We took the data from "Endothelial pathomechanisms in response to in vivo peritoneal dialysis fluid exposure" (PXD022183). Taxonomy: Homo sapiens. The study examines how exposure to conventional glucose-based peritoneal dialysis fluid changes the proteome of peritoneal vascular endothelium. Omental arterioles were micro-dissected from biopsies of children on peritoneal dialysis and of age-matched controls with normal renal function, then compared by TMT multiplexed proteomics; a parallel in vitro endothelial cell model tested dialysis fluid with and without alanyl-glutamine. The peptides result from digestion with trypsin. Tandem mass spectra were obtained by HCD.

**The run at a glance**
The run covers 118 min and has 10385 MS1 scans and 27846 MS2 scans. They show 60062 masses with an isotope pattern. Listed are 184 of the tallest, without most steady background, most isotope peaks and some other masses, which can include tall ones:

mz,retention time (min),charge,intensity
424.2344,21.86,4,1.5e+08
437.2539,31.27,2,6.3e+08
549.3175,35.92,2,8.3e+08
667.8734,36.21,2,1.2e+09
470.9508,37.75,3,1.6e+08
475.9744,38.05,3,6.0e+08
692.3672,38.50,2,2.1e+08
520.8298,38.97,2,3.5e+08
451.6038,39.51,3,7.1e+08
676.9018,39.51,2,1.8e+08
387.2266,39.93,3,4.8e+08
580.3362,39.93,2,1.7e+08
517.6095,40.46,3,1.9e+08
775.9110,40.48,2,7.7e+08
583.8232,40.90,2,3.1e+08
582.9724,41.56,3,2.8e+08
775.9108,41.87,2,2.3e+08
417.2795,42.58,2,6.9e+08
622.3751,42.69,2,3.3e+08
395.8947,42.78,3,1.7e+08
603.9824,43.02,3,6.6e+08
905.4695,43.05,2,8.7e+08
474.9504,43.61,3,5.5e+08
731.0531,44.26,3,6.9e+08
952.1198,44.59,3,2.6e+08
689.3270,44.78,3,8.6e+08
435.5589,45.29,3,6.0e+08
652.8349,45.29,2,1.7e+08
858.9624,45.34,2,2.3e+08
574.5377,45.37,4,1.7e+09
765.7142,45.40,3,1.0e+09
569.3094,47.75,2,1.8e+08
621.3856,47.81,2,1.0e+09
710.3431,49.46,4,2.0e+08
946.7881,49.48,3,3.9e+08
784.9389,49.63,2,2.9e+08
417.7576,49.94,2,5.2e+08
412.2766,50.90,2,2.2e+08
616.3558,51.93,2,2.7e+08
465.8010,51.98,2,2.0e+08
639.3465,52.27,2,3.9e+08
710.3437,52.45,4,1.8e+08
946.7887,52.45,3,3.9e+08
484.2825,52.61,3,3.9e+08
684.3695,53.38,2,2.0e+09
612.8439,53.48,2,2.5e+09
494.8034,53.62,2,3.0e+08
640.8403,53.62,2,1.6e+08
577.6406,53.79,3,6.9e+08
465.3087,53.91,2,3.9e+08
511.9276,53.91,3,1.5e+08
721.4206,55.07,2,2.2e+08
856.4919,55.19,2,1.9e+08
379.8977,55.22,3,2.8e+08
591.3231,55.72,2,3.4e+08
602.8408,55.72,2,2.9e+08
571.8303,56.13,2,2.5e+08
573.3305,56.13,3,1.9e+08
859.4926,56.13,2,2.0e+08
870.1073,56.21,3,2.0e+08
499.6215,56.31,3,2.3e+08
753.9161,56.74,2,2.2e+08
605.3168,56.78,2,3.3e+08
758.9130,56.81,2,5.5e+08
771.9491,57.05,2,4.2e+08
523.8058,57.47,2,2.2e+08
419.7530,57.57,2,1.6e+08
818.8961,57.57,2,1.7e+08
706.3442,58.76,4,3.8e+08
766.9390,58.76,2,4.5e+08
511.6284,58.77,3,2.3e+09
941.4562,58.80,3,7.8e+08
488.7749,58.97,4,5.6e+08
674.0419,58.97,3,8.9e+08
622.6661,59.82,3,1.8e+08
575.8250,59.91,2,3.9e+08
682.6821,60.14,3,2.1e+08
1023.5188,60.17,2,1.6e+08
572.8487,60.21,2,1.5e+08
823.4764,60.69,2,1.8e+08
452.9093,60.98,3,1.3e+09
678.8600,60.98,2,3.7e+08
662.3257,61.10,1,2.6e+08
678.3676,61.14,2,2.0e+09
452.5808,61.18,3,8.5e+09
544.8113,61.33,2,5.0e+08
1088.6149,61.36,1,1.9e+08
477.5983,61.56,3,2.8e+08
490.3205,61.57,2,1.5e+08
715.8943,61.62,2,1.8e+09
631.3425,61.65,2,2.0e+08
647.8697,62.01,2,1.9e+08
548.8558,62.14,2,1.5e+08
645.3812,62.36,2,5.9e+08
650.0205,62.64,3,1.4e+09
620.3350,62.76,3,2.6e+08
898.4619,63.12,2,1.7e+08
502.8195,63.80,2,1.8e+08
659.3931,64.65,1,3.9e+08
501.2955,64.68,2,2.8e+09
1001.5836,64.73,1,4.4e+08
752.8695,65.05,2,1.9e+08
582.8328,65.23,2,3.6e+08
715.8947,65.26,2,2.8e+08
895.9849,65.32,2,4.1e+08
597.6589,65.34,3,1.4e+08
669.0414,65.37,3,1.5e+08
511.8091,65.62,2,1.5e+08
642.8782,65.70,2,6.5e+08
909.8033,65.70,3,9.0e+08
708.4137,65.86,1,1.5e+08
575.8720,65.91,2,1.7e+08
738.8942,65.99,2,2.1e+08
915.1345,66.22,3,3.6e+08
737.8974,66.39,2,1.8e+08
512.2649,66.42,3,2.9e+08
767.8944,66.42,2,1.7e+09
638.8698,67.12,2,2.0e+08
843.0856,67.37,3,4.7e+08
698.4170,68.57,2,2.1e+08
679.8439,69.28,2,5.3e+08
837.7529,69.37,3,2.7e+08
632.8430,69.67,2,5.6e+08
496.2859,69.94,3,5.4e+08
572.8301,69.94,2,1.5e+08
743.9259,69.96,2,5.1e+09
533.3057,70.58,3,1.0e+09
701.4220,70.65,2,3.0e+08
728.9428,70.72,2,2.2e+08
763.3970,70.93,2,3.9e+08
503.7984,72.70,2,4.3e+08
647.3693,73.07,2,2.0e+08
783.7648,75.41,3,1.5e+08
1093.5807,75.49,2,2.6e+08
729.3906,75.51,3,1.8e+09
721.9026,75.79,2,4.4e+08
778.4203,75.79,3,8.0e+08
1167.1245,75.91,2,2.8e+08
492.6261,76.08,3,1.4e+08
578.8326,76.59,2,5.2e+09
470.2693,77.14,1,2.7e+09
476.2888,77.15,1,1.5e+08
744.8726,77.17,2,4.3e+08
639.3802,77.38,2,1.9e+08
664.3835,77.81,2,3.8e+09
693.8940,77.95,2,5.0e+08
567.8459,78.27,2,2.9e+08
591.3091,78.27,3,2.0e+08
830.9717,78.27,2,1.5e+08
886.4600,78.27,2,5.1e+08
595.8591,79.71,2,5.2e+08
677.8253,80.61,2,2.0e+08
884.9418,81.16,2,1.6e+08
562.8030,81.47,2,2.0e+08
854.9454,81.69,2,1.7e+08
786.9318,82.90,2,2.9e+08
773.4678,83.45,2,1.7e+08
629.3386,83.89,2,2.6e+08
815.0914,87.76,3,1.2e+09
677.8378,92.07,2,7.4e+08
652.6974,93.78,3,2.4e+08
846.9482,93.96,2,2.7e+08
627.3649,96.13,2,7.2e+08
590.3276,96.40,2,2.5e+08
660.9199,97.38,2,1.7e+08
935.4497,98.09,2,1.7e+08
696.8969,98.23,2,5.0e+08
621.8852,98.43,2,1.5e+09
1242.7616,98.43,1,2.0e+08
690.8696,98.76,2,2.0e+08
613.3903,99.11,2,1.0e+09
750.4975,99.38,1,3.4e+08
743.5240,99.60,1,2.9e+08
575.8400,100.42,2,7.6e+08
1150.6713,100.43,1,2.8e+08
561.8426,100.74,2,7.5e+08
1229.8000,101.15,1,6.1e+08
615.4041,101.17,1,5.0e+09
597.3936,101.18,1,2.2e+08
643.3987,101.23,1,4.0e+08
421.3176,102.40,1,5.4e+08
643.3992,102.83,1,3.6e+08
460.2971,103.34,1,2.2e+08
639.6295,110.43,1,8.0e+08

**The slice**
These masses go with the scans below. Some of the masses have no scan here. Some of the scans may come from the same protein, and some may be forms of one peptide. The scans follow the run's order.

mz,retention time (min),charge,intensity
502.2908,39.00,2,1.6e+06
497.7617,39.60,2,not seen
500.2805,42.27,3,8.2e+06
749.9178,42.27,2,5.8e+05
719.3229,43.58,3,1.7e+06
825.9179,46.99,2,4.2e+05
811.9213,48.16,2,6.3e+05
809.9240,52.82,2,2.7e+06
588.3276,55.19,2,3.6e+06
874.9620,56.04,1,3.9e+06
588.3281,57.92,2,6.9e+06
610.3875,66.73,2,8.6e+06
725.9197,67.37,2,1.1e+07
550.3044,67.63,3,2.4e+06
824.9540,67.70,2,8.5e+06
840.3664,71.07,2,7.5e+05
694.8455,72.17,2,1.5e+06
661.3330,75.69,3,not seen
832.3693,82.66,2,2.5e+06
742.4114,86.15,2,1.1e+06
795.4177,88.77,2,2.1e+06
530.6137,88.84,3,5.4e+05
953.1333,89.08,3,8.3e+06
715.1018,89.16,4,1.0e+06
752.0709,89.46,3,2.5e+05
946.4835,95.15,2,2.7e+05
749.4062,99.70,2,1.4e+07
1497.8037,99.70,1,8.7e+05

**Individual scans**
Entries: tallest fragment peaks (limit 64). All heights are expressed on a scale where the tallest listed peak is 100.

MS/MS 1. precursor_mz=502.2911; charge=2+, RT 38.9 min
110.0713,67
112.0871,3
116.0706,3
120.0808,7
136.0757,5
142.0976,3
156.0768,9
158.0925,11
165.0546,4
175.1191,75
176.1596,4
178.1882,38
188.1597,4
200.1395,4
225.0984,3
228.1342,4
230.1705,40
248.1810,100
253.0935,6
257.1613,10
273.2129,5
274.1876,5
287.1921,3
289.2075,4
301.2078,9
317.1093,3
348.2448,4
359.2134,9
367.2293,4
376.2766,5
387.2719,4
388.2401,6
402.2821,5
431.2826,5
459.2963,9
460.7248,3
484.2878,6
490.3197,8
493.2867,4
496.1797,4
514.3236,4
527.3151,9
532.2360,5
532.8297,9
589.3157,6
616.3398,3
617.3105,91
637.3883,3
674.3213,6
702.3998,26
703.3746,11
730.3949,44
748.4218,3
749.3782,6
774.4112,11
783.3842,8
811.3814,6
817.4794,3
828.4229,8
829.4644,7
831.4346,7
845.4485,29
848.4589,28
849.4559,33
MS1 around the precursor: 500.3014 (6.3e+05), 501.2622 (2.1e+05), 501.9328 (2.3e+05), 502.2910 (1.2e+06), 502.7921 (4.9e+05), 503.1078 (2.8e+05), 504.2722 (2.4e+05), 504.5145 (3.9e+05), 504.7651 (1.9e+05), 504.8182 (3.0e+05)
Sequences that fit:
  (tmt)-ASDNLVR: 90%
Source protein: Talin-2 (TLN2, Q9Y4G6)
Peaks accounted for:
- imm(R-NH3), 112.0871
- y1-NH3, 158.0925
- y1, 175.1191
- whole tag, 230.1705
- y2-NH3, 257.1613
- a1, 273.2129
- y2, 274.1876
- b1, 301.2078
- int(SDN), 317.1093
- y3, 387.2719
- b2, 388.2401
- y4-NH3, 484.2878
- prec-H2O++, 493.2867
- a4, 589.3157
- y5, 616.3398
- b4, 617.3105
- a5, 702.3998
- y6, 703.3746
- b5, 730.3949
- b6, 829.4644

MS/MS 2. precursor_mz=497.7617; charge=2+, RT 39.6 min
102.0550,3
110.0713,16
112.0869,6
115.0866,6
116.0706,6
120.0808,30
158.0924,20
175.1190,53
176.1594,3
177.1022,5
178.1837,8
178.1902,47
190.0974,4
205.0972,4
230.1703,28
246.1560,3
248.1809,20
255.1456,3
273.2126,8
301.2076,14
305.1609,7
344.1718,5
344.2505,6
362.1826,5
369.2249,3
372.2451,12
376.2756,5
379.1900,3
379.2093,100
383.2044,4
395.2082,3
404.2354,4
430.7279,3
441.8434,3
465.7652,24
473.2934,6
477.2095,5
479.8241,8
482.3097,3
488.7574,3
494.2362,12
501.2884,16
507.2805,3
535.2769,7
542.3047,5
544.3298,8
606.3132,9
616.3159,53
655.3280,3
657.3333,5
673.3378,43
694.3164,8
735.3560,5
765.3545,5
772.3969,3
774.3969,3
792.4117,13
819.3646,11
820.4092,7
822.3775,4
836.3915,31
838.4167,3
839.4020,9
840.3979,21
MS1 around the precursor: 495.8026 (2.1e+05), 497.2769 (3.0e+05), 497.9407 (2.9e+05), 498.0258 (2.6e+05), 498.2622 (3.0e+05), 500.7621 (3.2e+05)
Sequences that fit:
  (tmt)-AAEDGFR: 99%
Source protein: Protein kinase C and casein kinase substrate in neurons protein 3 (PACSIN3, Q9UKS6)
Peaks accounted for:
- imm(E), 102.0550
- imm(R-NH3), 112.0869
- imm(F), 120.0808
- y1-NH3, 158.0924
- y1, 175.1190
- int(GF-CO), 177.1022
- int(GF), 205.0972
- whole tag, 230.1703
- a1, 273.2126
- b1, 301.2076
- y2-NH3, 305.1609
- a2, 344.2505
- y3-NH3, 362.1826
- b2, 372.2451
- y3, 379.2093
- a3, 473.2934
- y4-NH3, 477.2095
- prec-H2O++, 488.7574
- y4, 494.2362
- b3, 501.2884
- b4, 616.3159
- b5-H2O, 655.3280
- b5, 673.3378
- y6, 694.3164
- a6, 792.4117
- b6, 820.4092

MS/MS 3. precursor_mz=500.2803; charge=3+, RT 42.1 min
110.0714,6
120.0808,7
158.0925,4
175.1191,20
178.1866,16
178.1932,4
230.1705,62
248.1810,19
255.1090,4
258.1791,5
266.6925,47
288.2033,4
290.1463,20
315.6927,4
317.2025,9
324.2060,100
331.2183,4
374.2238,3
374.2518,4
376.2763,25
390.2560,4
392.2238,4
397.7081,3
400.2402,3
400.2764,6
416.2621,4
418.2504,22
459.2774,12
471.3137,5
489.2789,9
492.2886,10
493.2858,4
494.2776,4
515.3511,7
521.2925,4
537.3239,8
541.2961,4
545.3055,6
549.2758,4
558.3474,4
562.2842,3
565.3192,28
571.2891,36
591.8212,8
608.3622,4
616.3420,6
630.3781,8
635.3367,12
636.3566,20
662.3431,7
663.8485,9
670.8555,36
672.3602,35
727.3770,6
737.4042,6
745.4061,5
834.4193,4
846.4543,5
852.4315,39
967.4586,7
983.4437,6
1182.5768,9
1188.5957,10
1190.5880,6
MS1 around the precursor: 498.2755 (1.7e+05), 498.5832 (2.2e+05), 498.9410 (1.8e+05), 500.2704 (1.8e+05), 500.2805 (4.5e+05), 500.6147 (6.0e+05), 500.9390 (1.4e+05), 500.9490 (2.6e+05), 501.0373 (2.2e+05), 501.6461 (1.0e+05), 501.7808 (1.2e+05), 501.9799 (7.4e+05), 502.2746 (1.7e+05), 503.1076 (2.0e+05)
Sequences that fit:
  (tmt)-STFATDDRK(tmt): 99%
Source protein: Enoyl-CoA hydratase, mitochondrial (ECHS1, P30084)
Peaks accounted for:
- imm(F), 120.0808
- whole tag, 230.1705
- y2-NH3++, 258.1791
- y2++, 266.6925
- y3-NH3++, 315.6927
- b1, 317.2025
- y3++, 324.2060
- y1, 376.2763
- a2, 390.2560
- b2-H2O, 400.2402
- b2, 418.2504
- prec-H2O+++, 494.2776
- y2-NH3, 515.3511
- a3, 537.3239
- y7++, 541.2961
- b8++, 562.2842
- b3, 565.3192
- y8++, 591.8212
- a4, 608.3622
- y3-NH3, 630.3781
- b4, 636.3566
- b5, 737.4042
- y4-NH3, 745.4061
- b6-H2O, 834.4193
- y5-NH3, 846.4543
- b6, 852.4315
- b7, 967.4586

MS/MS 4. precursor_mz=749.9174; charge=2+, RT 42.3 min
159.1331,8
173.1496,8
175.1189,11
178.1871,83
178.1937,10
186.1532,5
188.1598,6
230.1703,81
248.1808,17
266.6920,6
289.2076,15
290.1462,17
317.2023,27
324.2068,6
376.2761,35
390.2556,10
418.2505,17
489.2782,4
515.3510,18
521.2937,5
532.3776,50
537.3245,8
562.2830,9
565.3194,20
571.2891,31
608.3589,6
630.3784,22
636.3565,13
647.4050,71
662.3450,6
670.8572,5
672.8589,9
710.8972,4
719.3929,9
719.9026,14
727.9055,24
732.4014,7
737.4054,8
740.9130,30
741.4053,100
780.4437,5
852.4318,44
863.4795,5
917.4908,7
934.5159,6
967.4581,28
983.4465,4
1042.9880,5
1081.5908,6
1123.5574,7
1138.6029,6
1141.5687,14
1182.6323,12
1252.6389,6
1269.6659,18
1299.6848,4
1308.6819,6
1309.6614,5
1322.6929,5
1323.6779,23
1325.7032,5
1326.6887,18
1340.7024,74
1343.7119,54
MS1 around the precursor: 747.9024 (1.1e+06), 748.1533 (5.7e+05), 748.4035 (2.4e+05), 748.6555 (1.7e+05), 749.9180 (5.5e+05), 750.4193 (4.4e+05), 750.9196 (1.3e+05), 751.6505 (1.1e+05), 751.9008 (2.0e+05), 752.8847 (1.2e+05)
Same neutral mass as scan 3, in a different charge state and at about the same time. The peaks in common include that scan's b2, b3, b4, b5, b6, b7, b8++ and y1.
Sequences that fit:
  (tmt)-STFATDDRK(tmt): 99%
Source protein: Enoyl-CoA hydratase, mitochondrial (ECHS1, P30084)
Peaks accounted for:
- whole tag, 230.1703
- a1, 289.2076
- b1, 317.2023
- y1, 376.2761
- a2, 390.2556
- b2, 418.2505
- y2-NH3, 515.3510
- y2, 532.3776
- a3, 537.3245
- b8++, 562.2830
- b3, 565.3194
- a4, 608.3589
- y3-NH3, 630.3784
- b4, 636.3565
- y3, 647.4050
- b5-H2O, 719.3929
- b5, 737.4054
- prec-H2O++, 740.9130
- prec-NH3++, 741.4053
- b6, 852.4318
- y5, 863.4795
- y6-NH3, 917.4908
- y6, 934.5159
- b7, 967.4581
- y7, 1081.5908
- b8, 1123.5574
- y8, 1182.6323

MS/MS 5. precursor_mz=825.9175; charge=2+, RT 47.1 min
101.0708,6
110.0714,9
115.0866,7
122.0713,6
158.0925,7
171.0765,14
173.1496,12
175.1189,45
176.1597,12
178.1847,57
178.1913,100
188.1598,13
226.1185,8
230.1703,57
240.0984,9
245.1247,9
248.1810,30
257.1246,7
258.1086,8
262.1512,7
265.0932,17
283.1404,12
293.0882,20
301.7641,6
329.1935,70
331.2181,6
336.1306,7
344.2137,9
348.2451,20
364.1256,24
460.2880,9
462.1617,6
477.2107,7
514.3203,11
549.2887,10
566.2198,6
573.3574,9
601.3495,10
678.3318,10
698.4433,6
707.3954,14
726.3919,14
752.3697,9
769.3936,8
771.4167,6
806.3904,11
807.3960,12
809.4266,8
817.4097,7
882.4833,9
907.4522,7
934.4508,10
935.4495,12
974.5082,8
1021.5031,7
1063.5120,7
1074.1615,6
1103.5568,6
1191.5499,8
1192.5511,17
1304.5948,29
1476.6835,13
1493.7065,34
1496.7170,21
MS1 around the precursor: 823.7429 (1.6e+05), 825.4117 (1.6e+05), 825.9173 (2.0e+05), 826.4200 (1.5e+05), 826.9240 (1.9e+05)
Sequences that fit:
  (tmt)-TW(diox)EQQQEVVSR: 40%
Source protein: Drebrin-like protein (DBNL, Q9UJU6), if the peptide is right
Peaks accounted for:
- imm(Q), 101.0708
- y1-NH3, 158.0925
- y1, 175.1189
- whole tag, 230.1703
- y2-NH3, 245.1247
- y2, 262.1512
- b1, 331.2181
- y4, 460.2880
- b2, 549.2887
- b3, 678.3318
- b4, 806.3904
- prec-NH3++, 817.4097
- b5, 934.4508
- b7, 1191.5499

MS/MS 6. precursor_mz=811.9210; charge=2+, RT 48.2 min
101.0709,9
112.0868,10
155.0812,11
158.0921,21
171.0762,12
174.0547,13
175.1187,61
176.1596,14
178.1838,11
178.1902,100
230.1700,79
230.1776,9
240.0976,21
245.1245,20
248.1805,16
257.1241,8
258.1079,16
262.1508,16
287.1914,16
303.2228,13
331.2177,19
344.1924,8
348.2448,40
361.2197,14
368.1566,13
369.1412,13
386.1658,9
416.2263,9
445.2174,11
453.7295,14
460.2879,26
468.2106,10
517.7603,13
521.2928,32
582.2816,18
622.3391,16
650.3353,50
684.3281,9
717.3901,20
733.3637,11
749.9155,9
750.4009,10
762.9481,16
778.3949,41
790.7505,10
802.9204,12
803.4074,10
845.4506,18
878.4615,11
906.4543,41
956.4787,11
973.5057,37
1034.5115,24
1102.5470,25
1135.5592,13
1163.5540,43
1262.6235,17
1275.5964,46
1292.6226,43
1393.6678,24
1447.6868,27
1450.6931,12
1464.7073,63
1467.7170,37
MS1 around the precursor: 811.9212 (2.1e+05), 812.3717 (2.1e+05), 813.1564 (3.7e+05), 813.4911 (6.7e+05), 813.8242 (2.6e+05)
Sequences that fit:
  (tmt)-TW(kyn)EQQQEVVSR: 90%
Source protein: Drebrin-like protein (DBNL, Q9UJU6)
Peaks accounted for:
- imm(Q), 101.0709
- imm(R-NH3), 112.0868
- y1-NH3, 158.0921
- y1, 175.1187
- whole tag, 230.1700
- int(EQ-H2O), 240.0976
- y2-NH3, 245.1245
- int(QQ), 257.1241
- int(EQ), 258.1079
- y2, 262.1508
- a1, 303.2228
- b1, 331.2177
- y3-NH3, 344.1924
- y3, 361.2197
- int(EQQ-H2O), 368.1566
- int(EQQ), 386.1658
- y4, 460.2879
- b2, 521.2928
- a3, 622.3391
- b3, 650.3353
- y6, 717.3901
- a4, 750.4009
- b4, 778.3949
- prec-H2O++, 802.9204
- prec-NH3++, 803.4074
- y7, 845.4506
- a5, 878.4615
- b5, 906.4543
- y8-NH3, 956.4787
- y8, 973.5057
- b6, 1034.5115
- y9, 1102.5470
- a7, 1135.5592
- b7, 1163.5540
- b8, 1262.6235
- y10-NH3, 1275.5964
- y10, 1292.6226

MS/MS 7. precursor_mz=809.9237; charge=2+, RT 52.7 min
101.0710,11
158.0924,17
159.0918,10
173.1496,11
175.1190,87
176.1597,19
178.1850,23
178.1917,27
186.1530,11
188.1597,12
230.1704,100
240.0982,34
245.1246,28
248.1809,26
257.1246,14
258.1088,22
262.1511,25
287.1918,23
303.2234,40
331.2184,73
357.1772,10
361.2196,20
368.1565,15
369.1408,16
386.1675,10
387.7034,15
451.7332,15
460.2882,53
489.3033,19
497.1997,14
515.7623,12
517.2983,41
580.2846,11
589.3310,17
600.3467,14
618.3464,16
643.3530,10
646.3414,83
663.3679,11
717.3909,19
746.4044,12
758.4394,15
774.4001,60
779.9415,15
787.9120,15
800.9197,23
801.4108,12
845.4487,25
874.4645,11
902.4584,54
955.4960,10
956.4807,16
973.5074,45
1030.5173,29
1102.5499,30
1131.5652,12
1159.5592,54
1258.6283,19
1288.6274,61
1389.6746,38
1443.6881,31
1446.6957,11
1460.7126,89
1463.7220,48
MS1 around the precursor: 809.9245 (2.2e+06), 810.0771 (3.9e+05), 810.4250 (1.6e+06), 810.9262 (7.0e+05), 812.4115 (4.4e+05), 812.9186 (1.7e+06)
Compared with scan 6, the neutral mass is about 3.99 Da lighter. The peaks in common include scan 6's y1, y2, y3, y4, y6, y7, y8 and y9. Moved by the same mass: scan 6's b2 to 517.2983, b3 to 646.3414, b4 to 774.4001, b5 to 902.4584, b6 to 1030.5173.
Sequences that fit:
  (tmt)-TWEQQQEVVSR: 99%
Source protein: Drebrin-like protein (DBNL, Q9UJU6)
Peaks accounted for:
- imm(Q), 101.0710
- y1-NH3, 158.0924
- imm(W), 159.0918
- y1, 175.1190
- whole tag, 230.1704
- int(EQ-H2O), 240.0982
- y2-NH3, 245.1246
- int(QQ), 257.1246
- int(EQ), 258.1088
- y2, 262.1511
- a1, 303.2234
- b1, 331.2184
- int(QEV), 357.1772
- y3, 361.2196
- int(EQQ-H2O), 368.1565
- int(EQQ), 386.1675
- y4, 460.2882
- a2, 489.3033
- b2, 517.2983
- y5, 589.3310
- a3, 618.3464
- b3, 646.3414
- y6, 717.3909
- a4, 746.4044
- b4, 774.4001
- prec-H2O++, 800.9197
- prec-NH3++, 801.4108
- y7, 845.4487
- a5, 874.4645
- b5, 902.4584
- y8-H2O, 955.4960
- y8-NH3, 956.4807
- y8, 973.5074
- b6, 1030.5173
- y9, 1102.5499
- a7, 1131.5652
- b7, 1159.5592
- b8, 1258.6283
- y10, 1288.6274

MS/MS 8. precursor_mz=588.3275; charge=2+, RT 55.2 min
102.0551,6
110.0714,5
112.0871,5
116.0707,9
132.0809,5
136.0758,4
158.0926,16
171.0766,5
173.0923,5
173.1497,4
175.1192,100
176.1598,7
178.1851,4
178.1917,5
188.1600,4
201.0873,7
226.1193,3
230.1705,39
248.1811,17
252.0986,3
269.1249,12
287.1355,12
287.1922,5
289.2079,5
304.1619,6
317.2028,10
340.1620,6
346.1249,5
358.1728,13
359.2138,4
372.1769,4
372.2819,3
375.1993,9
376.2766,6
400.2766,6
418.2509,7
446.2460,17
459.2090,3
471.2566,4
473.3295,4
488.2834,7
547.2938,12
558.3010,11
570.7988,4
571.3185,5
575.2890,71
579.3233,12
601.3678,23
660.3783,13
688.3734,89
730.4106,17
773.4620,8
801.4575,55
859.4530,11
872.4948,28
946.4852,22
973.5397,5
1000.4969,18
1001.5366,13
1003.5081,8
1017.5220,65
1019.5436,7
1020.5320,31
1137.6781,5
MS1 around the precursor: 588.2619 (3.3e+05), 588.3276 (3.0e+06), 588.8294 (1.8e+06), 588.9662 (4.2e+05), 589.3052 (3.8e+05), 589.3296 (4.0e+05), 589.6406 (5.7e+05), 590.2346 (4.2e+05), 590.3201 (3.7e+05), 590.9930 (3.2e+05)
Sequences that fit:
  (tmt)-SEELLAER: 50%
  (tmt)-SEELIAER: 50%
Leucine and isoleucine cannot be told apart here.
Source protein: SH2 domain-containing protein 4B (SH2D4B, Q5SQS7) (or a close relative)
Peaks accounted for, assuming the first:
- imm(E), 102.0551
- imm(R-NH3), 112.0871
- y1-NH3, 158.0926
- int(AE-CO), 173.0923
- y1, 175.1192
- int(AE), 201.0873
- whole tag, 230.1705
- y2-NH3, 287.1355
- a1, 289.2079
- y2, 304.1619
- b1, 317.2028
- y3-NH3, 358.1728
- int(EEL), 372.1769
- y3, 375.1993
- a2, 418.2509
- b2, 446.2460
- y4-NH3, 471.2566
- y4, 488.2834
- a3, 547.2938
- b3, 575.2890
- prec-H2O++, 579.3233
- y5, 601.3678
- a4, 660.3783
- b4, 688.3734
- y6, 730.4106
- a5, 773.4620
- b5, 801.4575
- y7, 859.4530
- b6, 872.4948
- a7, 973.5397
- b7, 1001.5366

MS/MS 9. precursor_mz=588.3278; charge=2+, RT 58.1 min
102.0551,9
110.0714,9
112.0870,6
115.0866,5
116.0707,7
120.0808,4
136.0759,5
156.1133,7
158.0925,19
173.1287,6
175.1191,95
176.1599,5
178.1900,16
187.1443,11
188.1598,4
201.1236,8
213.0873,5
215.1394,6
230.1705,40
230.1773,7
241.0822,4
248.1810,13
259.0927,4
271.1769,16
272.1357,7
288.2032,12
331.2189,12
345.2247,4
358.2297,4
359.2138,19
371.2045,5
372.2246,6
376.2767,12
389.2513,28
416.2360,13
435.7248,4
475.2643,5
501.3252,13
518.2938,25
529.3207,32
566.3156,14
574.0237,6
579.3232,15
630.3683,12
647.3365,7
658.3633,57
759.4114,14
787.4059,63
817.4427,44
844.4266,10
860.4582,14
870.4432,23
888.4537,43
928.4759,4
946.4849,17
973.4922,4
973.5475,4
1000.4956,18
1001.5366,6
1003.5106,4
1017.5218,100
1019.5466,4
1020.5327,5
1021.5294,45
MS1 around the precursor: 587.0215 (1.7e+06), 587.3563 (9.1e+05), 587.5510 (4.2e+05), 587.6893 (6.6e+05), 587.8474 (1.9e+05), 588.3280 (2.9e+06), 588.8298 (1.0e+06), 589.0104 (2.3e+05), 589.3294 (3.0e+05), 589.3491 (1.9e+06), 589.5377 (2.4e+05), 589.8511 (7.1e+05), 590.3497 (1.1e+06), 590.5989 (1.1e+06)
Sequences that fit:
  (tmt)-EGLEETLR: 99%
Source protein: Neurofilament light polypeptide (NEFL, P07196)
Peaks accounted for:
- imm(E), 102.0551
- imm(R-NH3), 112.0870
- y1-NH3, 158.0925
- y1, 175.1191
- int(TL-CO), 187.1443
- int(TL), 215.1394
- whole tag, 230.1705
- int(EE-H2O), 241.0822
- int(EE), 259.0927
- y2-NH3, 271.1769
- y2, 288.2032
- a1, 331.2189
- b1, 359.2138
- y3-NH3, 372.2246
- y3, 389.2513
- b2, 416.2360
- a3, 501.3252
- y4, 518.2938
- b3, 529.3207
- prec-H2O++, 579.3232
- a4, 630.3683
- y5, 647.3365
- b4, 658.3633
- a5, 759.4114
- b5, 787.4059
- y7, 817.4427
- a6, 860.4582
- b6-H2O, 870.4432
- b6, 888.4537
- a7, 973.5475
- b7, 1001.5366

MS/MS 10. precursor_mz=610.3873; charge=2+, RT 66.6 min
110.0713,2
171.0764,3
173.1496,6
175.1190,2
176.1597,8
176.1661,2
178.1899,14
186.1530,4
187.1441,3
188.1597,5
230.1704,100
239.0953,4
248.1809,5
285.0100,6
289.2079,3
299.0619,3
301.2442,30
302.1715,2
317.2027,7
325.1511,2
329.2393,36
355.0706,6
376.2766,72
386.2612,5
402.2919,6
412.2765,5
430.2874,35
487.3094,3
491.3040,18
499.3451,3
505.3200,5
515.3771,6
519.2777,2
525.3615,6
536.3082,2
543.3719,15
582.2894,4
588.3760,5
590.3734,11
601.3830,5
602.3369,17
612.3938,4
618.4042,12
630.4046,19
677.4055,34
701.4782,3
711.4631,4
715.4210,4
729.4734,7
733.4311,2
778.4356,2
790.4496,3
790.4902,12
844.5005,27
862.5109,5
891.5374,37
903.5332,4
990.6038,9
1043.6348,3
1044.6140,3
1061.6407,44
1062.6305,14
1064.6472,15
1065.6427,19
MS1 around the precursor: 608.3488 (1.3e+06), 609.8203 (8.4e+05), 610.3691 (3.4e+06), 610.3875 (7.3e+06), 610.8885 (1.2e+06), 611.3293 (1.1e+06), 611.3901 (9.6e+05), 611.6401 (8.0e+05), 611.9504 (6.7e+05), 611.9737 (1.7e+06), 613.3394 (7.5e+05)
Sequences that fit:
  (tmt)-VTISVDK(tmt): 85%
  (tmt)-VTLSVDK(tmt): 15%
Leucine and isoleucine cannot be told apart here.
Source protein: Immunoglobulin heavy variable 4-4 (IGHV4-4, A0A075B6R2) (or a close relative)
Peaks accounted for, assuming the first:
- whole tag, 230.1704
- a1, 301.2442
- int(TIS), 302.1715
- b1, 329.2393
- y1, 376.2766
- a2, 402.2919
- b2-H2O, 412.2765
- b2, 430.2874
- y2, 491.3040
- a3, 515.3771
- b3-H2O, 525.3615
- b3, 543.3719
- y3, 590.3734
- prec-H2O++, 601.3830
- b4-H2O, 612.3938
- b4, 630.4046
- y4, 677.4055
- a5, 701.4782
- b5-H2O, 711.4631
- b5, 729.4734
- y5, 790.4902
- b6, 844.5005
- y6, 891.5374
Probable co-eluting peptide: (tmt)-SLGDLEK(tmt) (2+, m/z 610.37): b3 487.3094, y2 505.3200, b4 602.3369, y3 618.4042, b5 715.4210, y4 733.4311, y5 790.4496, y6 903.5332

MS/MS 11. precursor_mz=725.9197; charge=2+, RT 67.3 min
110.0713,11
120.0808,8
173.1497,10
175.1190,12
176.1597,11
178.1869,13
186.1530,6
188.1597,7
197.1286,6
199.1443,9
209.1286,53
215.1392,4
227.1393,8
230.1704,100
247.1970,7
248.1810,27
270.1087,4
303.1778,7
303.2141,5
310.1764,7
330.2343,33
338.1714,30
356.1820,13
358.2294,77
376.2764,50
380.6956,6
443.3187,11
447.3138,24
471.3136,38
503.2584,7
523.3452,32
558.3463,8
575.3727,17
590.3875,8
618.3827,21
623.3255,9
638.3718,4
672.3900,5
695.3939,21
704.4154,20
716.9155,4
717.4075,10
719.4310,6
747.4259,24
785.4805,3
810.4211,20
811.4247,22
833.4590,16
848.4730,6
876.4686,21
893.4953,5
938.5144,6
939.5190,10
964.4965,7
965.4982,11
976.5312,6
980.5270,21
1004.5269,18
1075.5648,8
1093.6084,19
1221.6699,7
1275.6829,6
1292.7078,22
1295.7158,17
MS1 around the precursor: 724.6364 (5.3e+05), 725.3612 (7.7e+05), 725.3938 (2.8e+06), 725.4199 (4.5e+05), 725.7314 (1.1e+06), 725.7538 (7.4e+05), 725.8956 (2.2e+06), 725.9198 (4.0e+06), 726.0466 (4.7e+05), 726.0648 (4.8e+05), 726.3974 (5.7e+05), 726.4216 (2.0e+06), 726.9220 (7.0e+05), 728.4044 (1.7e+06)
Sequences that fit:
  (tmt)-QLFEEQAK(tmt): 99%
Source protein: Lysine--tRNA ligase (KARS1, Q15046)
Peaks accounted for:
- imm(F), 120.0808
- whole tag, 230.1704
- a1, 330.2343
- b1, 358.2294
- y1, 376.2764
- a2, 443.3187
- y2, 447.3138
- b2, 471.3136
- y3-NH3, 558.3463
- y3, 575.3727
- a3, 590.3875
- b3, 618.3827
- y4, 704.4154
- prec-H2O++, 716.9155
- prec-NH3++, 717.4075
- a4, 719.4310
- b4, 747.4259
- y5, 833.4590
- a5, 848.4730
- b5, 876.4686
- a6, 976.5312
- y6, 980.5270
- b6, 1004.5269
- b7, 1075.5648
- y7, 1093.6084

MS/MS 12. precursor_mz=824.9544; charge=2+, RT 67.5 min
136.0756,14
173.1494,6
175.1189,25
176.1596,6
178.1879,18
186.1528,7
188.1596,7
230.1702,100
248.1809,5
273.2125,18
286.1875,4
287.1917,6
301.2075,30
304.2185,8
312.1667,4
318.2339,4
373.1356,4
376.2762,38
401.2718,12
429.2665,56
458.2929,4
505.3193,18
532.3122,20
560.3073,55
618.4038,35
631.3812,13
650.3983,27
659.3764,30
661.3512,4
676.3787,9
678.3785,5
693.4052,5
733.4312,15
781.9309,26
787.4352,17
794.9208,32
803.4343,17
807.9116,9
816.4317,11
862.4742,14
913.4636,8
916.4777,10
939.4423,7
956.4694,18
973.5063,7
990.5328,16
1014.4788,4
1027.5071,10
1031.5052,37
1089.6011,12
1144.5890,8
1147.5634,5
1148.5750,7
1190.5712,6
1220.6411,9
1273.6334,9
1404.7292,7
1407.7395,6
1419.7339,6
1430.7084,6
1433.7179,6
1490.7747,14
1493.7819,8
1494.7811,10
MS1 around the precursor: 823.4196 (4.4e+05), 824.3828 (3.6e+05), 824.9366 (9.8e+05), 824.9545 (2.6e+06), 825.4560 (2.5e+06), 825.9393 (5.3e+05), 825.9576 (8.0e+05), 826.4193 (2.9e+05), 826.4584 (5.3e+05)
Sequences that fit:
  (tmt)-AQMVQEDLEK(tmt): 99%
Source protein: Moesin (MSN, P26038)
Peaks accounted for:
- whole tag, 230.1702
- a1, 273.2125
- b1, 301.2075
- int(QED), 373.1356
- y1, 376.2762
- a2, 401.2718
- b2, 429.2665
- y2, 505.3193
- a3, 532.3122
- b3, 560.3073
- y3, 618.4038
- a4, 631.3812
- b4, 659.3764
- y4, 733.4312
- b5, 787.4352
- y5, 862.4742
- b6, 916.4777
- y6-NH3, 973.5063
- y6, 990.5328
- b7-NH3, 1014.4788
- b7, 1031.5052
- y7, 1089.6011
- b8, 1144.5890
- y8, 1220.6411
- b9, 1273.6334

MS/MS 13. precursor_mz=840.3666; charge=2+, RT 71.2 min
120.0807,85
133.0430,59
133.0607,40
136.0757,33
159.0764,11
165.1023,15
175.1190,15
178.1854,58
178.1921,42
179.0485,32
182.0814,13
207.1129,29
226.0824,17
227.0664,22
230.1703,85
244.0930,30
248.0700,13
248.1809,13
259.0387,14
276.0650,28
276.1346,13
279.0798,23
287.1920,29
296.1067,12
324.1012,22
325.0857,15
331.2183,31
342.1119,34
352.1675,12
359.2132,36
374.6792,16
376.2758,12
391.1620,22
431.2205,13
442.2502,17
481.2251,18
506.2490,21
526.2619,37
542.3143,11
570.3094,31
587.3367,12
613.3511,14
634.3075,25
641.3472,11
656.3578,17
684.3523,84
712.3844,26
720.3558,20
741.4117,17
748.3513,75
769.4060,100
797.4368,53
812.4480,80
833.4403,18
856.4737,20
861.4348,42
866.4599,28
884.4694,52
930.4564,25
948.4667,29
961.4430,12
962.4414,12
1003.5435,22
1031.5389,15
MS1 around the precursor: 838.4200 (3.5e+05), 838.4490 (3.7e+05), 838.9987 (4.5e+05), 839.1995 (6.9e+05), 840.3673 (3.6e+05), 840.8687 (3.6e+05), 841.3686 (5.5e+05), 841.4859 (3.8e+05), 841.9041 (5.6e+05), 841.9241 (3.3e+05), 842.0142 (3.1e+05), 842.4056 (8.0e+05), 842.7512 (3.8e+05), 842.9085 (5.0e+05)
Sequences that fit:
  (tmt)-EM(ox)QNLSFQDC(cam)Y: 99%
Source protein: Enoyl-CoA hydratase, mitochondrial (ECHS1, P30084)
Peaks accounted for:
- imm(F), 120.0807
- imm(C(cam)), 133.0430
- imm(Y), 136.0757
- y1, 182.0814
- whole tag, 230.1703
- y2-H2O, 324.1012
- a1, 331.2183
- y2, 342.1119
- b1, 359.2132
- int(FQD), 391.1620
- b2-CH4SO, 442.2502
- b2, 506.2490
- b3-CH4SO, 570.3094
- b3, 634.3075
- b4-CH4SO, 684.3523
- a4, 720.3558
- b4, 748.3513
- b5-CH4SO, 797.4368
- a5, 833.4403
- b5, 861.4348
- b6-CH4SO, 884.4694
- b6-H2O, 930.4564
- b6, 948.4667
- b7-CH4SO, 1031.5389

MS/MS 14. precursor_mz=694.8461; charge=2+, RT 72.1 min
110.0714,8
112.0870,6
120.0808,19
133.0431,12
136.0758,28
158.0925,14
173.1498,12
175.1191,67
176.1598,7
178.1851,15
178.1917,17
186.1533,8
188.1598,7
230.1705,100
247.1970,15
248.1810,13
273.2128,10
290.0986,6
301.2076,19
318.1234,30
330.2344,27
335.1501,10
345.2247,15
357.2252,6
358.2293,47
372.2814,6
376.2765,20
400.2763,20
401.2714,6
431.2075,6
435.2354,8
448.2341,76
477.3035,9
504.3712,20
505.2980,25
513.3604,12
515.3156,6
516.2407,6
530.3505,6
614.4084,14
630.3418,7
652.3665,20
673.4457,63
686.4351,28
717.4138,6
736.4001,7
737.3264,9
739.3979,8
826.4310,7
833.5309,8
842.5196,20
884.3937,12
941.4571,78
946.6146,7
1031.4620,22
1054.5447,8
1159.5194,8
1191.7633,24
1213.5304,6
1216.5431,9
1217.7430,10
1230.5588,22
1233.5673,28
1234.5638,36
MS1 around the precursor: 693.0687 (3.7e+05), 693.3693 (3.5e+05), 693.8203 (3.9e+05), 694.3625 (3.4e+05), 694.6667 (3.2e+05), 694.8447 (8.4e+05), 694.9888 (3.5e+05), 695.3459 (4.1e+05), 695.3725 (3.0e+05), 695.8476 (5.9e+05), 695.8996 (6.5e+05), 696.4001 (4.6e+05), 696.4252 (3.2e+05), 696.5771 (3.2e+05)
Sequences that fit:
  (tmt)-QFFSSDIC(cam)R: 99%
Source protein: Platelet glycoprotein 4 (CD36, P16671)
Peaks accounted for:
- imm(R-NH3), 112.0870
- imm(F), 120.0808
- imm(C(cam)), 133.0431
- y1-NH3, 158.0925
- y1, 175.1191
- whole tag, 230.1705
- int(SSD), 290.0986
- y2-NH3, 318.1234
- a1, 330.2344
- y2, 335.1501
- b1, 358.2293
- y3-NH3, 431.2075
- y3, 448.2341
- a2, 477.3035
- b2, 505.2980
- y8++, 516.2407
- b3, 652.3665
- y6, 737.3264
- b4, 739.3979
- b5, 826.4310
- y7, 884.3937
- b6, 941.4571
- y8, 1031.4620
- b7, 1054.5447

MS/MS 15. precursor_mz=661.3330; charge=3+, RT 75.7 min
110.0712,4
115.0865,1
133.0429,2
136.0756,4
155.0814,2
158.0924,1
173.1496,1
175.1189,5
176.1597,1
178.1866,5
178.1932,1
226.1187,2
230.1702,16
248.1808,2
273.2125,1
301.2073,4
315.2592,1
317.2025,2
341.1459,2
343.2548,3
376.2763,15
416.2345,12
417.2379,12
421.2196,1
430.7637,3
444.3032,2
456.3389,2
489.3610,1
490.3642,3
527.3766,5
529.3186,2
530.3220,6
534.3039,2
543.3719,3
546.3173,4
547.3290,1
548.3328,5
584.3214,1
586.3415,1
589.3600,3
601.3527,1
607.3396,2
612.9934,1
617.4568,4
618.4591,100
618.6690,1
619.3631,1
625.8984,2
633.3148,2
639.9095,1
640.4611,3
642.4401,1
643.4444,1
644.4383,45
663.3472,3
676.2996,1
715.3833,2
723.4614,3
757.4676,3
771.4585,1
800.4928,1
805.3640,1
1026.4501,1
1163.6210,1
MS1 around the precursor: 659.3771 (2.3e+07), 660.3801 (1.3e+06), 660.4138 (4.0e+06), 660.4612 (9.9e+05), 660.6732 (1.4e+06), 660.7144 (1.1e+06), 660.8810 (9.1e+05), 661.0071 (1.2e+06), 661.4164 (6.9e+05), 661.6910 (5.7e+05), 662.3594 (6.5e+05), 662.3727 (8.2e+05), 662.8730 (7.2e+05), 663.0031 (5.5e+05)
Sequences that fit:
  (tmt)-ILALC(cam)M(ox)GNHELYM(ox)R: 40%
Source protein: Moesin (MSN, P26038) (or a close relative), if the peptide is right
Peaks accounted for:
- imm(H), 110.0712
- imm(C(cam)), 133.0429
- imm(Y), 136.0756
- y1-NH3, 158.0924
- y1, 175.1189
- whole tag, 230.1702
- a1, 315.2592
- b1, 343.2548
- y3-CH4SO, 421.2196
- b2, 456.3389
- b3, 527.3766
- y4-CH4SO, 534.3039
- b4, 640.4611
- y5-CH4SO, 663.3472
- b5, 800.4928

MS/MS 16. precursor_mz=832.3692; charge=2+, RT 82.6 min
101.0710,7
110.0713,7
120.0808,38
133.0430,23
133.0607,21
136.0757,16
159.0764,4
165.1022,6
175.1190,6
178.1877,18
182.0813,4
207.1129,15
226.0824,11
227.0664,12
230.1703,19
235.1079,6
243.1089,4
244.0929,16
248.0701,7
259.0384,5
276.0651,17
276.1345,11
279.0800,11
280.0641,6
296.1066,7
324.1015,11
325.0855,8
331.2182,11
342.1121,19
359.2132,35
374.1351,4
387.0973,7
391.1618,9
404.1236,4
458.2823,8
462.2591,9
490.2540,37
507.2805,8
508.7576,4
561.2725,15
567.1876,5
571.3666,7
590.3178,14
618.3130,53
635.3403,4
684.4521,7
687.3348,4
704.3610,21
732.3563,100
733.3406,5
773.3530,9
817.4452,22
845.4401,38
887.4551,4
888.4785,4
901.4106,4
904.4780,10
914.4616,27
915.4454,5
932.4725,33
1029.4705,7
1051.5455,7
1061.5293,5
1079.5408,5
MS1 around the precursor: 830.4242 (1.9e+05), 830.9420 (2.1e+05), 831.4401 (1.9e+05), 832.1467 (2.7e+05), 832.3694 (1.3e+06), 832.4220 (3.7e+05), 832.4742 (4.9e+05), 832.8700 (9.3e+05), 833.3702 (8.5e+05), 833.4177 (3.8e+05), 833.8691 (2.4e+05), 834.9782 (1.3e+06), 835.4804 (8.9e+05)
Against scan 13, this peptide measures about 15.99 Da lighter. The peaks in common include scan 13's b1, y1 and y2. Shifted by that mass: that scan's b2 to 490.2540, b3 to 618.3130, b4 to 732.3563, b5 to 845.4401, b6 to 932.4725.
Sequences that fit:
  (tmt)-EMQNLSFQDC(cam)Y: 99%
Source protein: Enoyl-CoA hydratase, mitochondrial (ECHS1, P30084)
Peaks accounted for:
- imm(Q), 101.0710
- imm(F), 120.0808
- imm(C(cam)), 133.0430
- imm(Y), 136.0757
- y1, 182.0813
- int(SF-CO), 207.1129
- whole tag, 230.1703
- int(SF), 235.1079
- int(QN), 243.1089
- int(QD), 244.0929
- int(DC(cam)-CO), 248.0701
- int(DC(cam)), 276.0651
- int(FQ), 276.1345
- y2-H2O, 324.1015
- a1, 331.2182
- y2, 342.1121
- b1, 359.2132
- int(FQD), 391.1618
- int(QDC(cam)), 404.1236
- a2, 462.2591
- b2, 490.2540
- y4-H2O, 567.1876
- a3, 590.3178
- b3, 618.3130
- a4, 704.3610
- b4, 732.3563
- a5, 817.4452
- b5, 845.4401
- a6, 904.4780
- b6-H2O, 914.4616
- b6-NH3, 915.4454
- b6, 932.4725
- a7, 1051.5455
- b7-H2O, 1061.5293
- b7, 1079.5408

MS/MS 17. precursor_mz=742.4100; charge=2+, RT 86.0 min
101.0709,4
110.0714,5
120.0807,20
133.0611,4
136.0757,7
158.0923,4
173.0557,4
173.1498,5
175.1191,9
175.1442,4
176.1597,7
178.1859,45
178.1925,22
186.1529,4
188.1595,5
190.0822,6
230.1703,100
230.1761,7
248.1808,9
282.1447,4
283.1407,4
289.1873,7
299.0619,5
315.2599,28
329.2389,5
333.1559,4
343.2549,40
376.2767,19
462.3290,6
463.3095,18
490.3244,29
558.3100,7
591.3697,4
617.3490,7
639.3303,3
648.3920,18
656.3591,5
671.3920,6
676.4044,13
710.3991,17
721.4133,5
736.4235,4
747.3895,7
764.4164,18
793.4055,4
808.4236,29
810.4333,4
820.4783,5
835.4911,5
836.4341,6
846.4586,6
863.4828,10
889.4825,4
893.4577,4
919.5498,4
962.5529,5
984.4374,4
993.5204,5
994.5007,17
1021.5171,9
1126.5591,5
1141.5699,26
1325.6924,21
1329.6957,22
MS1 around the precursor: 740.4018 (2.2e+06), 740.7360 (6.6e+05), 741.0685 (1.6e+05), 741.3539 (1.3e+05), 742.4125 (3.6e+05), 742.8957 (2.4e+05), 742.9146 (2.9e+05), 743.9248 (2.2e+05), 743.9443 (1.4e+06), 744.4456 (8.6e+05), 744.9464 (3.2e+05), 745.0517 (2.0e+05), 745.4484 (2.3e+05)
Sequences that fit:
  (tmt)-IFWC(cam)GQSK(tmt): 99%
Source protein: Polyunsaturated fatty acid lipoxygenase ALOX15 (ALOX15, P16050)
Peaks accounted for:
- imm(Q), 101.0709
- imm(F), 120.0807
- whole tag, 230.1703
- a1, 315.2599
- b1, 343.2549
- y1, 376.2767
- a2, 462.3290
- y2, 463.3095
- b2, 490.3244
- y3, 591.3697
- y4, 648.3920
- b3, 676.4044
- y5, 808.4236
- b4, 836.4341
- b5, 893.4577
- a6, 993.5204
- y6, 994.5007
- b6, 1021.5171
- y7, 1141.5699

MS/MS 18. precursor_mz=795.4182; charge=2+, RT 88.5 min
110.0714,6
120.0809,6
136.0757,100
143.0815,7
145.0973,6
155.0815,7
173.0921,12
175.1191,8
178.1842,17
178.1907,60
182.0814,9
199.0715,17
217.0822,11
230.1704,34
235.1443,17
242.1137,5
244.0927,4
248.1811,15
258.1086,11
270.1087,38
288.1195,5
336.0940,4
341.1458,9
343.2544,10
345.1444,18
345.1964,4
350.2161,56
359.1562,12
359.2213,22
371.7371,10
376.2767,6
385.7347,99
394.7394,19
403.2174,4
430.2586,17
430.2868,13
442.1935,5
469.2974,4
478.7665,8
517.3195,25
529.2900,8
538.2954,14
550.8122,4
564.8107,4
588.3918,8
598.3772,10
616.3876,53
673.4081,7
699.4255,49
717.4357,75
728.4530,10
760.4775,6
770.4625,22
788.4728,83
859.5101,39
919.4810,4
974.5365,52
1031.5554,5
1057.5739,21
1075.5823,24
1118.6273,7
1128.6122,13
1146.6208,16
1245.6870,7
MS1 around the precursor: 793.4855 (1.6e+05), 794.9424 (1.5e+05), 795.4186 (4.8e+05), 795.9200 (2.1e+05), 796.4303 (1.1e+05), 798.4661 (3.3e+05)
Sequences that fit:
  (tmt)-LSSVTAADTAVYY: 99%
Source protein: Immunoglobulin heavy variable 4-4 (IGHV4-4, A0A075B6R2) (or a close relative)
Peaks accounted for:
- imm(Y), 136.0757
- int(AA), 143.0815
- int(TA-CO), 145.0973
- int(TA-H2O), 155.0815
- int(TA), 173.0921
- y1, 182.0814
- int(DT-H2O), 199.0715
- int(DT), 217.0822
- whole tag, 230.1704
- int(AAD), 258.1086
- int(ADT-H2O), 270.1087
- int(ADT), 288.1195
- b1, 343.2544
- y2, 345.1444
- int(TAAD), 359.1562
- b2, 430.2868
- b3, 517.3195
- a4, 588.3918
- b4-H2O, 598.3772
- b4, 616.3876
- b5-H2O, 699.4255
- b5, 717.4357
- a6, 760.4775
- b6-H2O, 770.4625
- b6, 788.4728
- b7, 859.5101
- b8, 974.5365
- b9-H2O, 1057.5739
- b9, 1075.5823
- a10, 1118.6273
- b10-H2O, 1128.6122
- b10, 1146.6208
- b11, 1245.6870

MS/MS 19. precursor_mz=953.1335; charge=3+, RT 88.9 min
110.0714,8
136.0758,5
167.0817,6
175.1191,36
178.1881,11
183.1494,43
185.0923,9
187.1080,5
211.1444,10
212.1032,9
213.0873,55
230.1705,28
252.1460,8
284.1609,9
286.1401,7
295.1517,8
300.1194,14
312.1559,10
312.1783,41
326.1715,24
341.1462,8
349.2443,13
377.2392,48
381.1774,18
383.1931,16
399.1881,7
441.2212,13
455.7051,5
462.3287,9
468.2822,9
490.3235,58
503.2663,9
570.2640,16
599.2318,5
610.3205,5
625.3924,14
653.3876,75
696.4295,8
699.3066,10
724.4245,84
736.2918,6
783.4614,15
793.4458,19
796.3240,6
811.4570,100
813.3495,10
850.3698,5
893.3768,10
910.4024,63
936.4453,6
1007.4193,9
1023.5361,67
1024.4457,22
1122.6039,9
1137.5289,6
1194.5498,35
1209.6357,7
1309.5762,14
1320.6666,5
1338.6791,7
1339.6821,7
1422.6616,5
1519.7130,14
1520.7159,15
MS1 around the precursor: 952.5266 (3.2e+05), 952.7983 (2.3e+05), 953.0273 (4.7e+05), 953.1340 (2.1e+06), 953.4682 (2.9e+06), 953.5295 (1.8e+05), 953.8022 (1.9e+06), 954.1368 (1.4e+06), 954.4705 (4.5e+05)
Sequences that fit:
  (tmt)-FLYASPDVSEPIDGLNPNEEEHR: 99%
Source protein: Platelet glycoprotein 4 (CD36, P16671)
Peaks accounted for:
- imm(H), 110.0714
- imm(Y), 136.0758
- int(SP-H2O), 167.0817
- y1, 175.1191
- int(PI-CO), 183.1494
- int(SP), 185.0923
- int(VS), 187.1080
- int(PI), 211.1444
- int(NP), 212.1032
- int(PD), 213.0873
- whole tag, 230.1705
- int(IDG), 286.1401
- y2-NH3, 295.1517
- int(SPD), 300.1194
- int(PDV), 312.1559
- y2, 312.1783
- int(PID), 326.1715
- int(PNE), 341.1462
- a1, 349.2443
- b1, 377.2392
- int(PIDG), 383.1931
- int(SPDV), 399.1881
- y3, 441.2212
- y7++, 455.7051
- a2, 462.3287
- b2, 490.3235
- y4, 570.2640
- int(PNEEE), 599.2318
- int(PIDGLN), 610.3205
- a3, 625.3924
- b3, 653.3876
- a4, 696.4295
- y5, 699.3066
- b4, 724.4245
- int(PNEEEH), 736.2918
- a5, 783.4614
- b5-H2O, 793.4458
- y6-NH3, 796.3240
- b5, 811.4570
- y6, 813.3495
- y7-NH3, 893.3768
- y7, 910.4024
- y8-NH3, 1007.4193
- b7, 1023.5361
- y8, 1024.4457
- b8, 1122.6039
- y9, 1137.5289
- y10, 1194.5498
- b9, 1209.6357
- y11, 1309.5762
- b10-H2O, 1320.6666
- b10, 1338.6791
- b10 M+1, 1339.6821
- y12, 1422.6616
- y13, 1519.7130
- y13 M+1, 1520.7159

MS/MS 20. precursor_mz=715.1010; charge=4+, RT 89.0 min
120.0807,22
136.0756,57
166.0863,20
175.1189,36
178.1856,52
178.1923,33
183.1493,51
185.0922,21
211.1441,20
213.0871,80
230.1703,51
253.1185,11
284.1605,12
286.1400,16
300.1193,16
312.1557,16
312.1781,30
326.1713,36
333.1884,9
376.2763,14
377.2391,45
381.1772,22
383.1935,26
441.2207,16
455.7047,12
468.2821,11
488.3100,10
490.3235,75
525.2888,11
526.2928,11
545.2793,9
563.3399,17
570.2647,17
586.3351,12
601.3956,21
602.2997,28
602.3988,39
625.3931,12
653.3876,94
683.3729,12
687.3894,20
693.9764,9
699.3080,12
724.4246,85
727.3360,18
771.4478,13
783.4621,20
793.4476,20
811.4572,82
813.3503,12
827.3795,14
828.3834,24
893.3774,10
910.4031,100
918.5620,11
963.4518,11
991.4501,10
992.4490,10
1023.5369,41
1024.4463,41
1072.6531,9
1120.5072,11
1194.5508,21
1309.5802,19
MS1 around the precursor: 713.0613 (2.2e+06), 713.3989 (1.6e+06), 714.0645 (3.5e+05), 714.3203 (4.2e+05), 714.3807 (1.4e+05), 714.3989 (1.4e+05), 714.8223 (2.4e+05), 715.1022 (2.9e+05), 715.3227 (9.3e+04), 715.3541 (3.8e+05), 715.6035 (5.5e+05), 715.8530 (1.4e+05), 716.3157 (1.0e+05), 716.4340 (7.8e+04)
The same neutral mass as scan 19, in a different charge state and at about the same time. Recurring here: that scan's y4, y5, y6, y7, y7++, y8, y10 and y11.
Sequences that fit:
  (tmt)-FLYASPDVSEPIDGLNPNEEEHR: 99%
Source protein: Platelet glycoprotein 4 (CD36, P16671)
Peaks accounted for:
- imm(F), 120.0807
- imm(Y), 136.0756
- y1, 175.1189
- int(PI-CO), 183.1493
- int(SP), 185.0922
- int(PI), 211.1441
- int(PD), 213.0871
- whole tag, 230.1703
- int(IDG), 286.1400
- int(SPD), 300.1193
- int(PDV), 312.1557
- y2, 312.1781
- int(PID), 326.1713
- b1, 377.2391
- int(PIDG), 383.1935
- y3, 441.2207
- y7++, 455.7047
- b2, 490.3235
- y4, 570.2647
- a3, 625.3931
- b3, 653.3876
- y5, 699.3080
- b4, 724.4246
- a5, 783.4621
- b5-H2O, 793.4476
- b5, 811.4572
- y6, 813.3503
- y7-NH3, 893.3774
- y7, 910.4031
- b7, 1023.5369
- y8, 1024.4463
- y9-NH3, 1120.5072
- y10, 1194.5508
- y11, 1309.5802

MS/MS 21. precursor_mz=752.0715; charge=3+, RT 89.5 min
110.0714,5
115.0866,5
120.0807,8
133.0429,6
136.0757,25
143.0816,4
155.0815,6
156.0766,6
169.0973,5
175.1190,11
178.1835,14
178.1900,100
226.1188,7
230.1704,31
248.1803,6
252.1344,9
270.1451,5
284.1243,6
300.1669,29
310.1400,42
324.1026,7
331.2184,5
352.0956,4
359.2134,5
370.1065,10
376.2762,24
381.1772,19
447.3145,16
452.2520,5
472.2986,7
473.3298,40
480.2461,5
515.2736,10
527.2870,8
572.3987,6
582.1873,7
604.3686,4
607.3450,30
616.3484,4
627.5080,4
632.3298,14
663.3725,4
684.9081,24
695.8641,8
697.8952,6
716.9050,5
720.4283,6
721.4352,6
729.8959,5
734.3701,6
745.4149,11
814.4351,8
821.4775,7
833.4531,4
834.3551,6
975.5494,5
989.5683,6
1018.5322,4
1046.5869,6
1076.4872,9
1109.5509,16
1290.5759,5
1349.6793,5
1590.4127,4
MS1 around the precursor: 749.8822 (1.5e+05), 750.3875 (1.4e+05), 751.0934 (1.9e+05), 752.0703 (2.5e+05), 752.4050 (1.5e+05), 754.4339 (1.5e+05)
Sequences that fit:
  (tmt)-ELC(cam)ISYGGVGPATIC(cam)AK(tmt): 99%
Source protein: Aldehyde oxidase (AOX1, Q06278)
Peaks accounted for:
- imm(C(cam)), 133.0429
- imm(Y), 136.0757
- int(GPA), 226.1188
- whole tag, 230.1704
- int(PAT-H2O), 252.1344
- int(PAT), 270.1451
- a1, 331.2184
- b1, 359.2134
- y1, 376.2762
- y2, 447.3145
- b2, 472.2986
- y3, 607.3450
- b3, 632.3298
- y4, 720.4283
- b4, 745.4149
- b5-H2O, 814.4351
- y5, 821.4775
- y7, 989.5683
- y8, 1046.5869
- b8, 1109.5509

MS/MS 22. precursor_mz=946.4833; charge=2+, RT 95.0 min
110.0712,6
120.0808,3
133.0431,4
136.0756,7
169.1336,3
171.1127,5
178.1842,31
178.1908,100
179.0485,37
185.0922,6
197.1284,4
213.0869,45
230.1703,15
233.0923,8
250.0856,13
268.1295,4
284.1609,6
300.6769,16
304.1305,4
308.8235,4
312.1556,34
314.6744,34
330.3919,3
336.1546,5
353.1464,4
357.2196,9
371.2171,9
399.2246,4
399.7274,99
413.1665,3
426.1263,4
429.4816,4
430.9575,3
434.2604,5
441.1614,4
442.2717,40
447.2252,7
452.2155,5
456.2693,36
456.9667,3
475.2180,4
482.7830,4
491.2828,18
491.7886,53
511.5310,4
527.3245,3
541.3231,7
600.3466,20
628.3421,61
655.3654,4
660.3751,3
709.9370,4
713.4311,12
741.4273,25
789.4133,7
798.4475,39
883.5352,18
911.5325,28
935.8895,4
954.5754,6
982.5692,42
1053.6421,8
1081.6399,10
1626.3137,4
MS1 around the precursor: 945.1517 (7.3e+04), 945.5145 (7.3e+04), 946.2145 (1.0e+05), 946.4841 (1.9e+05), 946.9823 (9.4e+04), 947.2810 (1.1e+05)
Sequences that fit:
  (tmt)-GFGHIGIAVPDVYSAC(cam): 99%
Source protein: Lactoylglutathione lyase (GLO1, Q04760)
Peaks accounted for:
- imm(H), 110.0712
- imm(F), 120.0808
- imm(C(cam)), 133.0431
- imm(Y), 136.0756
- y1, 179.0485
- whole tag, 230.1703
- y2, 250.0856
- int(VPD), 312.1556
- b2, 434.2604
- int(PDVY), 475.2180
- b8-H2O++, 482.7830
- b3, 491.2828
- b8++, 491.7886
- b9++, 541.3231
- a4, 600.3466
- b4, 628.3421
- a5, 713.4311
- b5, 741.4273
- b6, 798.4475
- a7, 883.5352
- b7, 911.5325
- a8, 954.5754
- b8, 982.5692
- a9, 1053.6421
- b9, 1081.6399

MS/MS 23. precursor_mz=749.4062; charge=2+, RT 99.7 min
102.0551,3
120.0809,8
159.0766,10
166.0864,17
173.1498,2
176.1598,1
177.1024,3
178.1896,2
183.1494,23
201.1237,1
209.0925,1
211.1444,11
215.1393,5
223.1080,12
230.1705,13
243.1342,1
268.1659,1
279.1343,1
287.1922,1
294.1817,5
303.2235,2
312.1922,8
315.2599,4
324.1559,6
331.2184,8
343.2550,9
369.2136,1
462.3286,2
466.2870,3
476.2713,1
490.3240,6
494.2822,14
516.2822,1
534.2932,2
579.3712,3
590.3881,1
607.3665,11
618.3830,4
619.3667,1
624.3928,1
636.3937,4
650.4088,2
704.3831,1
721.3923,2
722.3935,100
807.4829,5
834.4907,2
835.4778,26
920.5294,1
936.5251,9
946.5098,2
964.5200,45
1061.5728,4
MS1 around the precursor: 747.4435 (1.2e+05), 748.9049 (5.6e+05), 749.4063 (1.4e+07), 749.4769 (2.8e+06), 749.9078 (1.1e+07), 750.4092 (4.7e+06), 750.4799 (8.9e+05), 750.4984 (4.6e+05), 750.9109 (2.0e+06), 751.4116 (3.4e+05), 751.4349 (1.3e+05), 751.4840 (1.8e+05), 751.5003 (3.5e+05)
Sequences that fit:
  (tmt)-TYLDIEPITGF: 99%
Source protein: Platelet glycoprotein 4 (CD36, P16671)
Peaks accounted for:
- imm(E), 102.0551
- imm(F), 120.0809
- int(TG), 159.0766
- y1, 166.0864
- int(PI-CO), 183.1494
- int(PI), 211.1444
- int(IT), 215.1393
- y2, 223.1080
- whole tag, 230.1705
- int(IE), 243.1342
- int(PIT-H2O), 294.1817
- a1, 303.2235
- int(PIT), 312.1922
- y3, 324.1559
- b1, 331.2184
- int(PITG), 369.2136
- a2, 466.2870
- b2-H2O, 476.2713
- b2, 494.2822
- y5-H2O, 516.2822
- y5, 534.2932
- a3, 579.3712
- b3, 607.3665
- b4-H2O, 704.3831
- b4, 722.3935
- a5, 807.4829
- b5, 835.4778
- a6, 936.5251
- b6-H2O, 946.5098
- b6, 964.5200
- b7, 1061.5728

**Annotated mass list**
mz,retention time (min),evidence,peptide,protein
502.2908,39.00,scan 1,(tmt)-ASDNLVR,TLN2
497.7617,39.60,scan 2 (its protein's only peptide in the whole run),(tmt)-AAEDGFR,PACSIN3 (rests on one peptide)
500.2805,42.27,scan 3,(tmt)-STFATDDRK(tmt),ECHS1
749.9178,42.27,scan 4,(tmt)-STFATDDRK(tmt),ECHS1
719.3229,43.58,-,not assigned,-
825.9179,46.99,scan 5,(tmt)-TW(diox)EQQQEVVSR (only a guess),"DBNL, if the peptide is right"
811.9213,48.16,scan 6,(tmt)-TW(kyn)EQQQEVVSR,DBNL
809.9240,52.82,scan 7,(tmt)-TWEQQQEVVSR,DBNL
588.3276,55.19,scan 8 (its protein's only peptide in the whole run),(tmt)-SEELLAER (I or L uncertain),SH2D4B (or a close relative) (rests on one peptide)
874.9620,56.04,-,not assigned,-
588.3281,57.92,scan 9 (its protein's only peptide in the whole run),(tmt)-EGLEETLR,NEFL (rests on one peptide)
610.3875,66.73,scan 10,(tmt)-VTISVDK(tmt),IGHV4-4 (or a close relative)
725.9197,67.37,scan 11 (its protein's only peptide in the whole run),(tmt)-QLFEEQAK(tmt),KARS1 (rests on one peptide)
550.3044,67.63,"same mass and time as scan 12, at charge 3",(tmt)-AQMVQEDLEK(tmt),MSN
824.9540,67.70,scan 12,(tmt)-AQMVQEDLEK(tmt),MSN
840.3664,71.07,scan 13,(tmt)-EM(ox)QNLSFQDC(cam)Y,ECHS1
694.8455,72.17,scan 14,(tmt)-QFFSSDIC(cam)R,CD36
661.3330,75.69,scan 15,(tmt)-ILALC(cam)M(ox)GNHELYM(ox)R (only a guess),"MSN (or a close relative), if the peptide is right"
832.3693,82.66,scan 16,(tmt)-EMQNLSFQDC(cam)Y,ECHS1
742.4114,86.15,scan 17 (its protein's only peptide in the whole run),(tmt)-IFWC(cam)GQSK(tmt),ALOX15 (rests on one peptide)
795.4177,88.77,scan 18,(tmt)-LSSVTAADTAVYY,IGHV4-4 (or a close relative)
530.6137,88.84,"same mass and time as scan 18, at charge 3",(tmt)-LSSVTAADTAVYY,IGHV4-4 (or a close relative)
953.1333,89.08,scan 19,(tmt)-FLYASPDVSEPIDGLNPNEEEHR,CD36
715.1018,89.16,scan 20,(tmt)-FLYASPDVSEPIDGLNPNEEEHR,CD36
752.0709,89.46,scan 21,(tmt)-ELC(cam)ISYGGVGPATIC(cam)AK(tmt),AOX1
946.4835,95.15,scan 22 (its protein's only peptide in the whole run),(tmt)-GFGHIGIAVPDVYSAC(cam),GLO1 (rests on one peptide)
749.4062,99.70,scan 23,(tmt)-TYLDIEPITGF,CD36
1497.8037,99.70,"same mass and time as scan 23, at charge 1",(tmt)-TYLDIEPITGF,CD36

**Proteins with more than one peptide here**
- Scans 3, 4, 13 and 16: 2 peptides of Enoyl-CoA hydratase, mitochondrial (ECHS1, P30084). These scans cover residues 102-112 and 265-273 of its 290 residues.
- Scans 10 and 18: 2 peptides of Immunoglobulin heavy variable 4-4 (IGHV4-4, A0A075B6R2). These scans cover residues 87-93 and 102-114 of its 117 residues. Each could also come from a close relative.
- Scans 14, 19, 20 and 23: 3 peptides of Platelet glycoprotein 4 (CD36, P16671). These scans cover residues 265-273 and 346-379 of its 472 residues.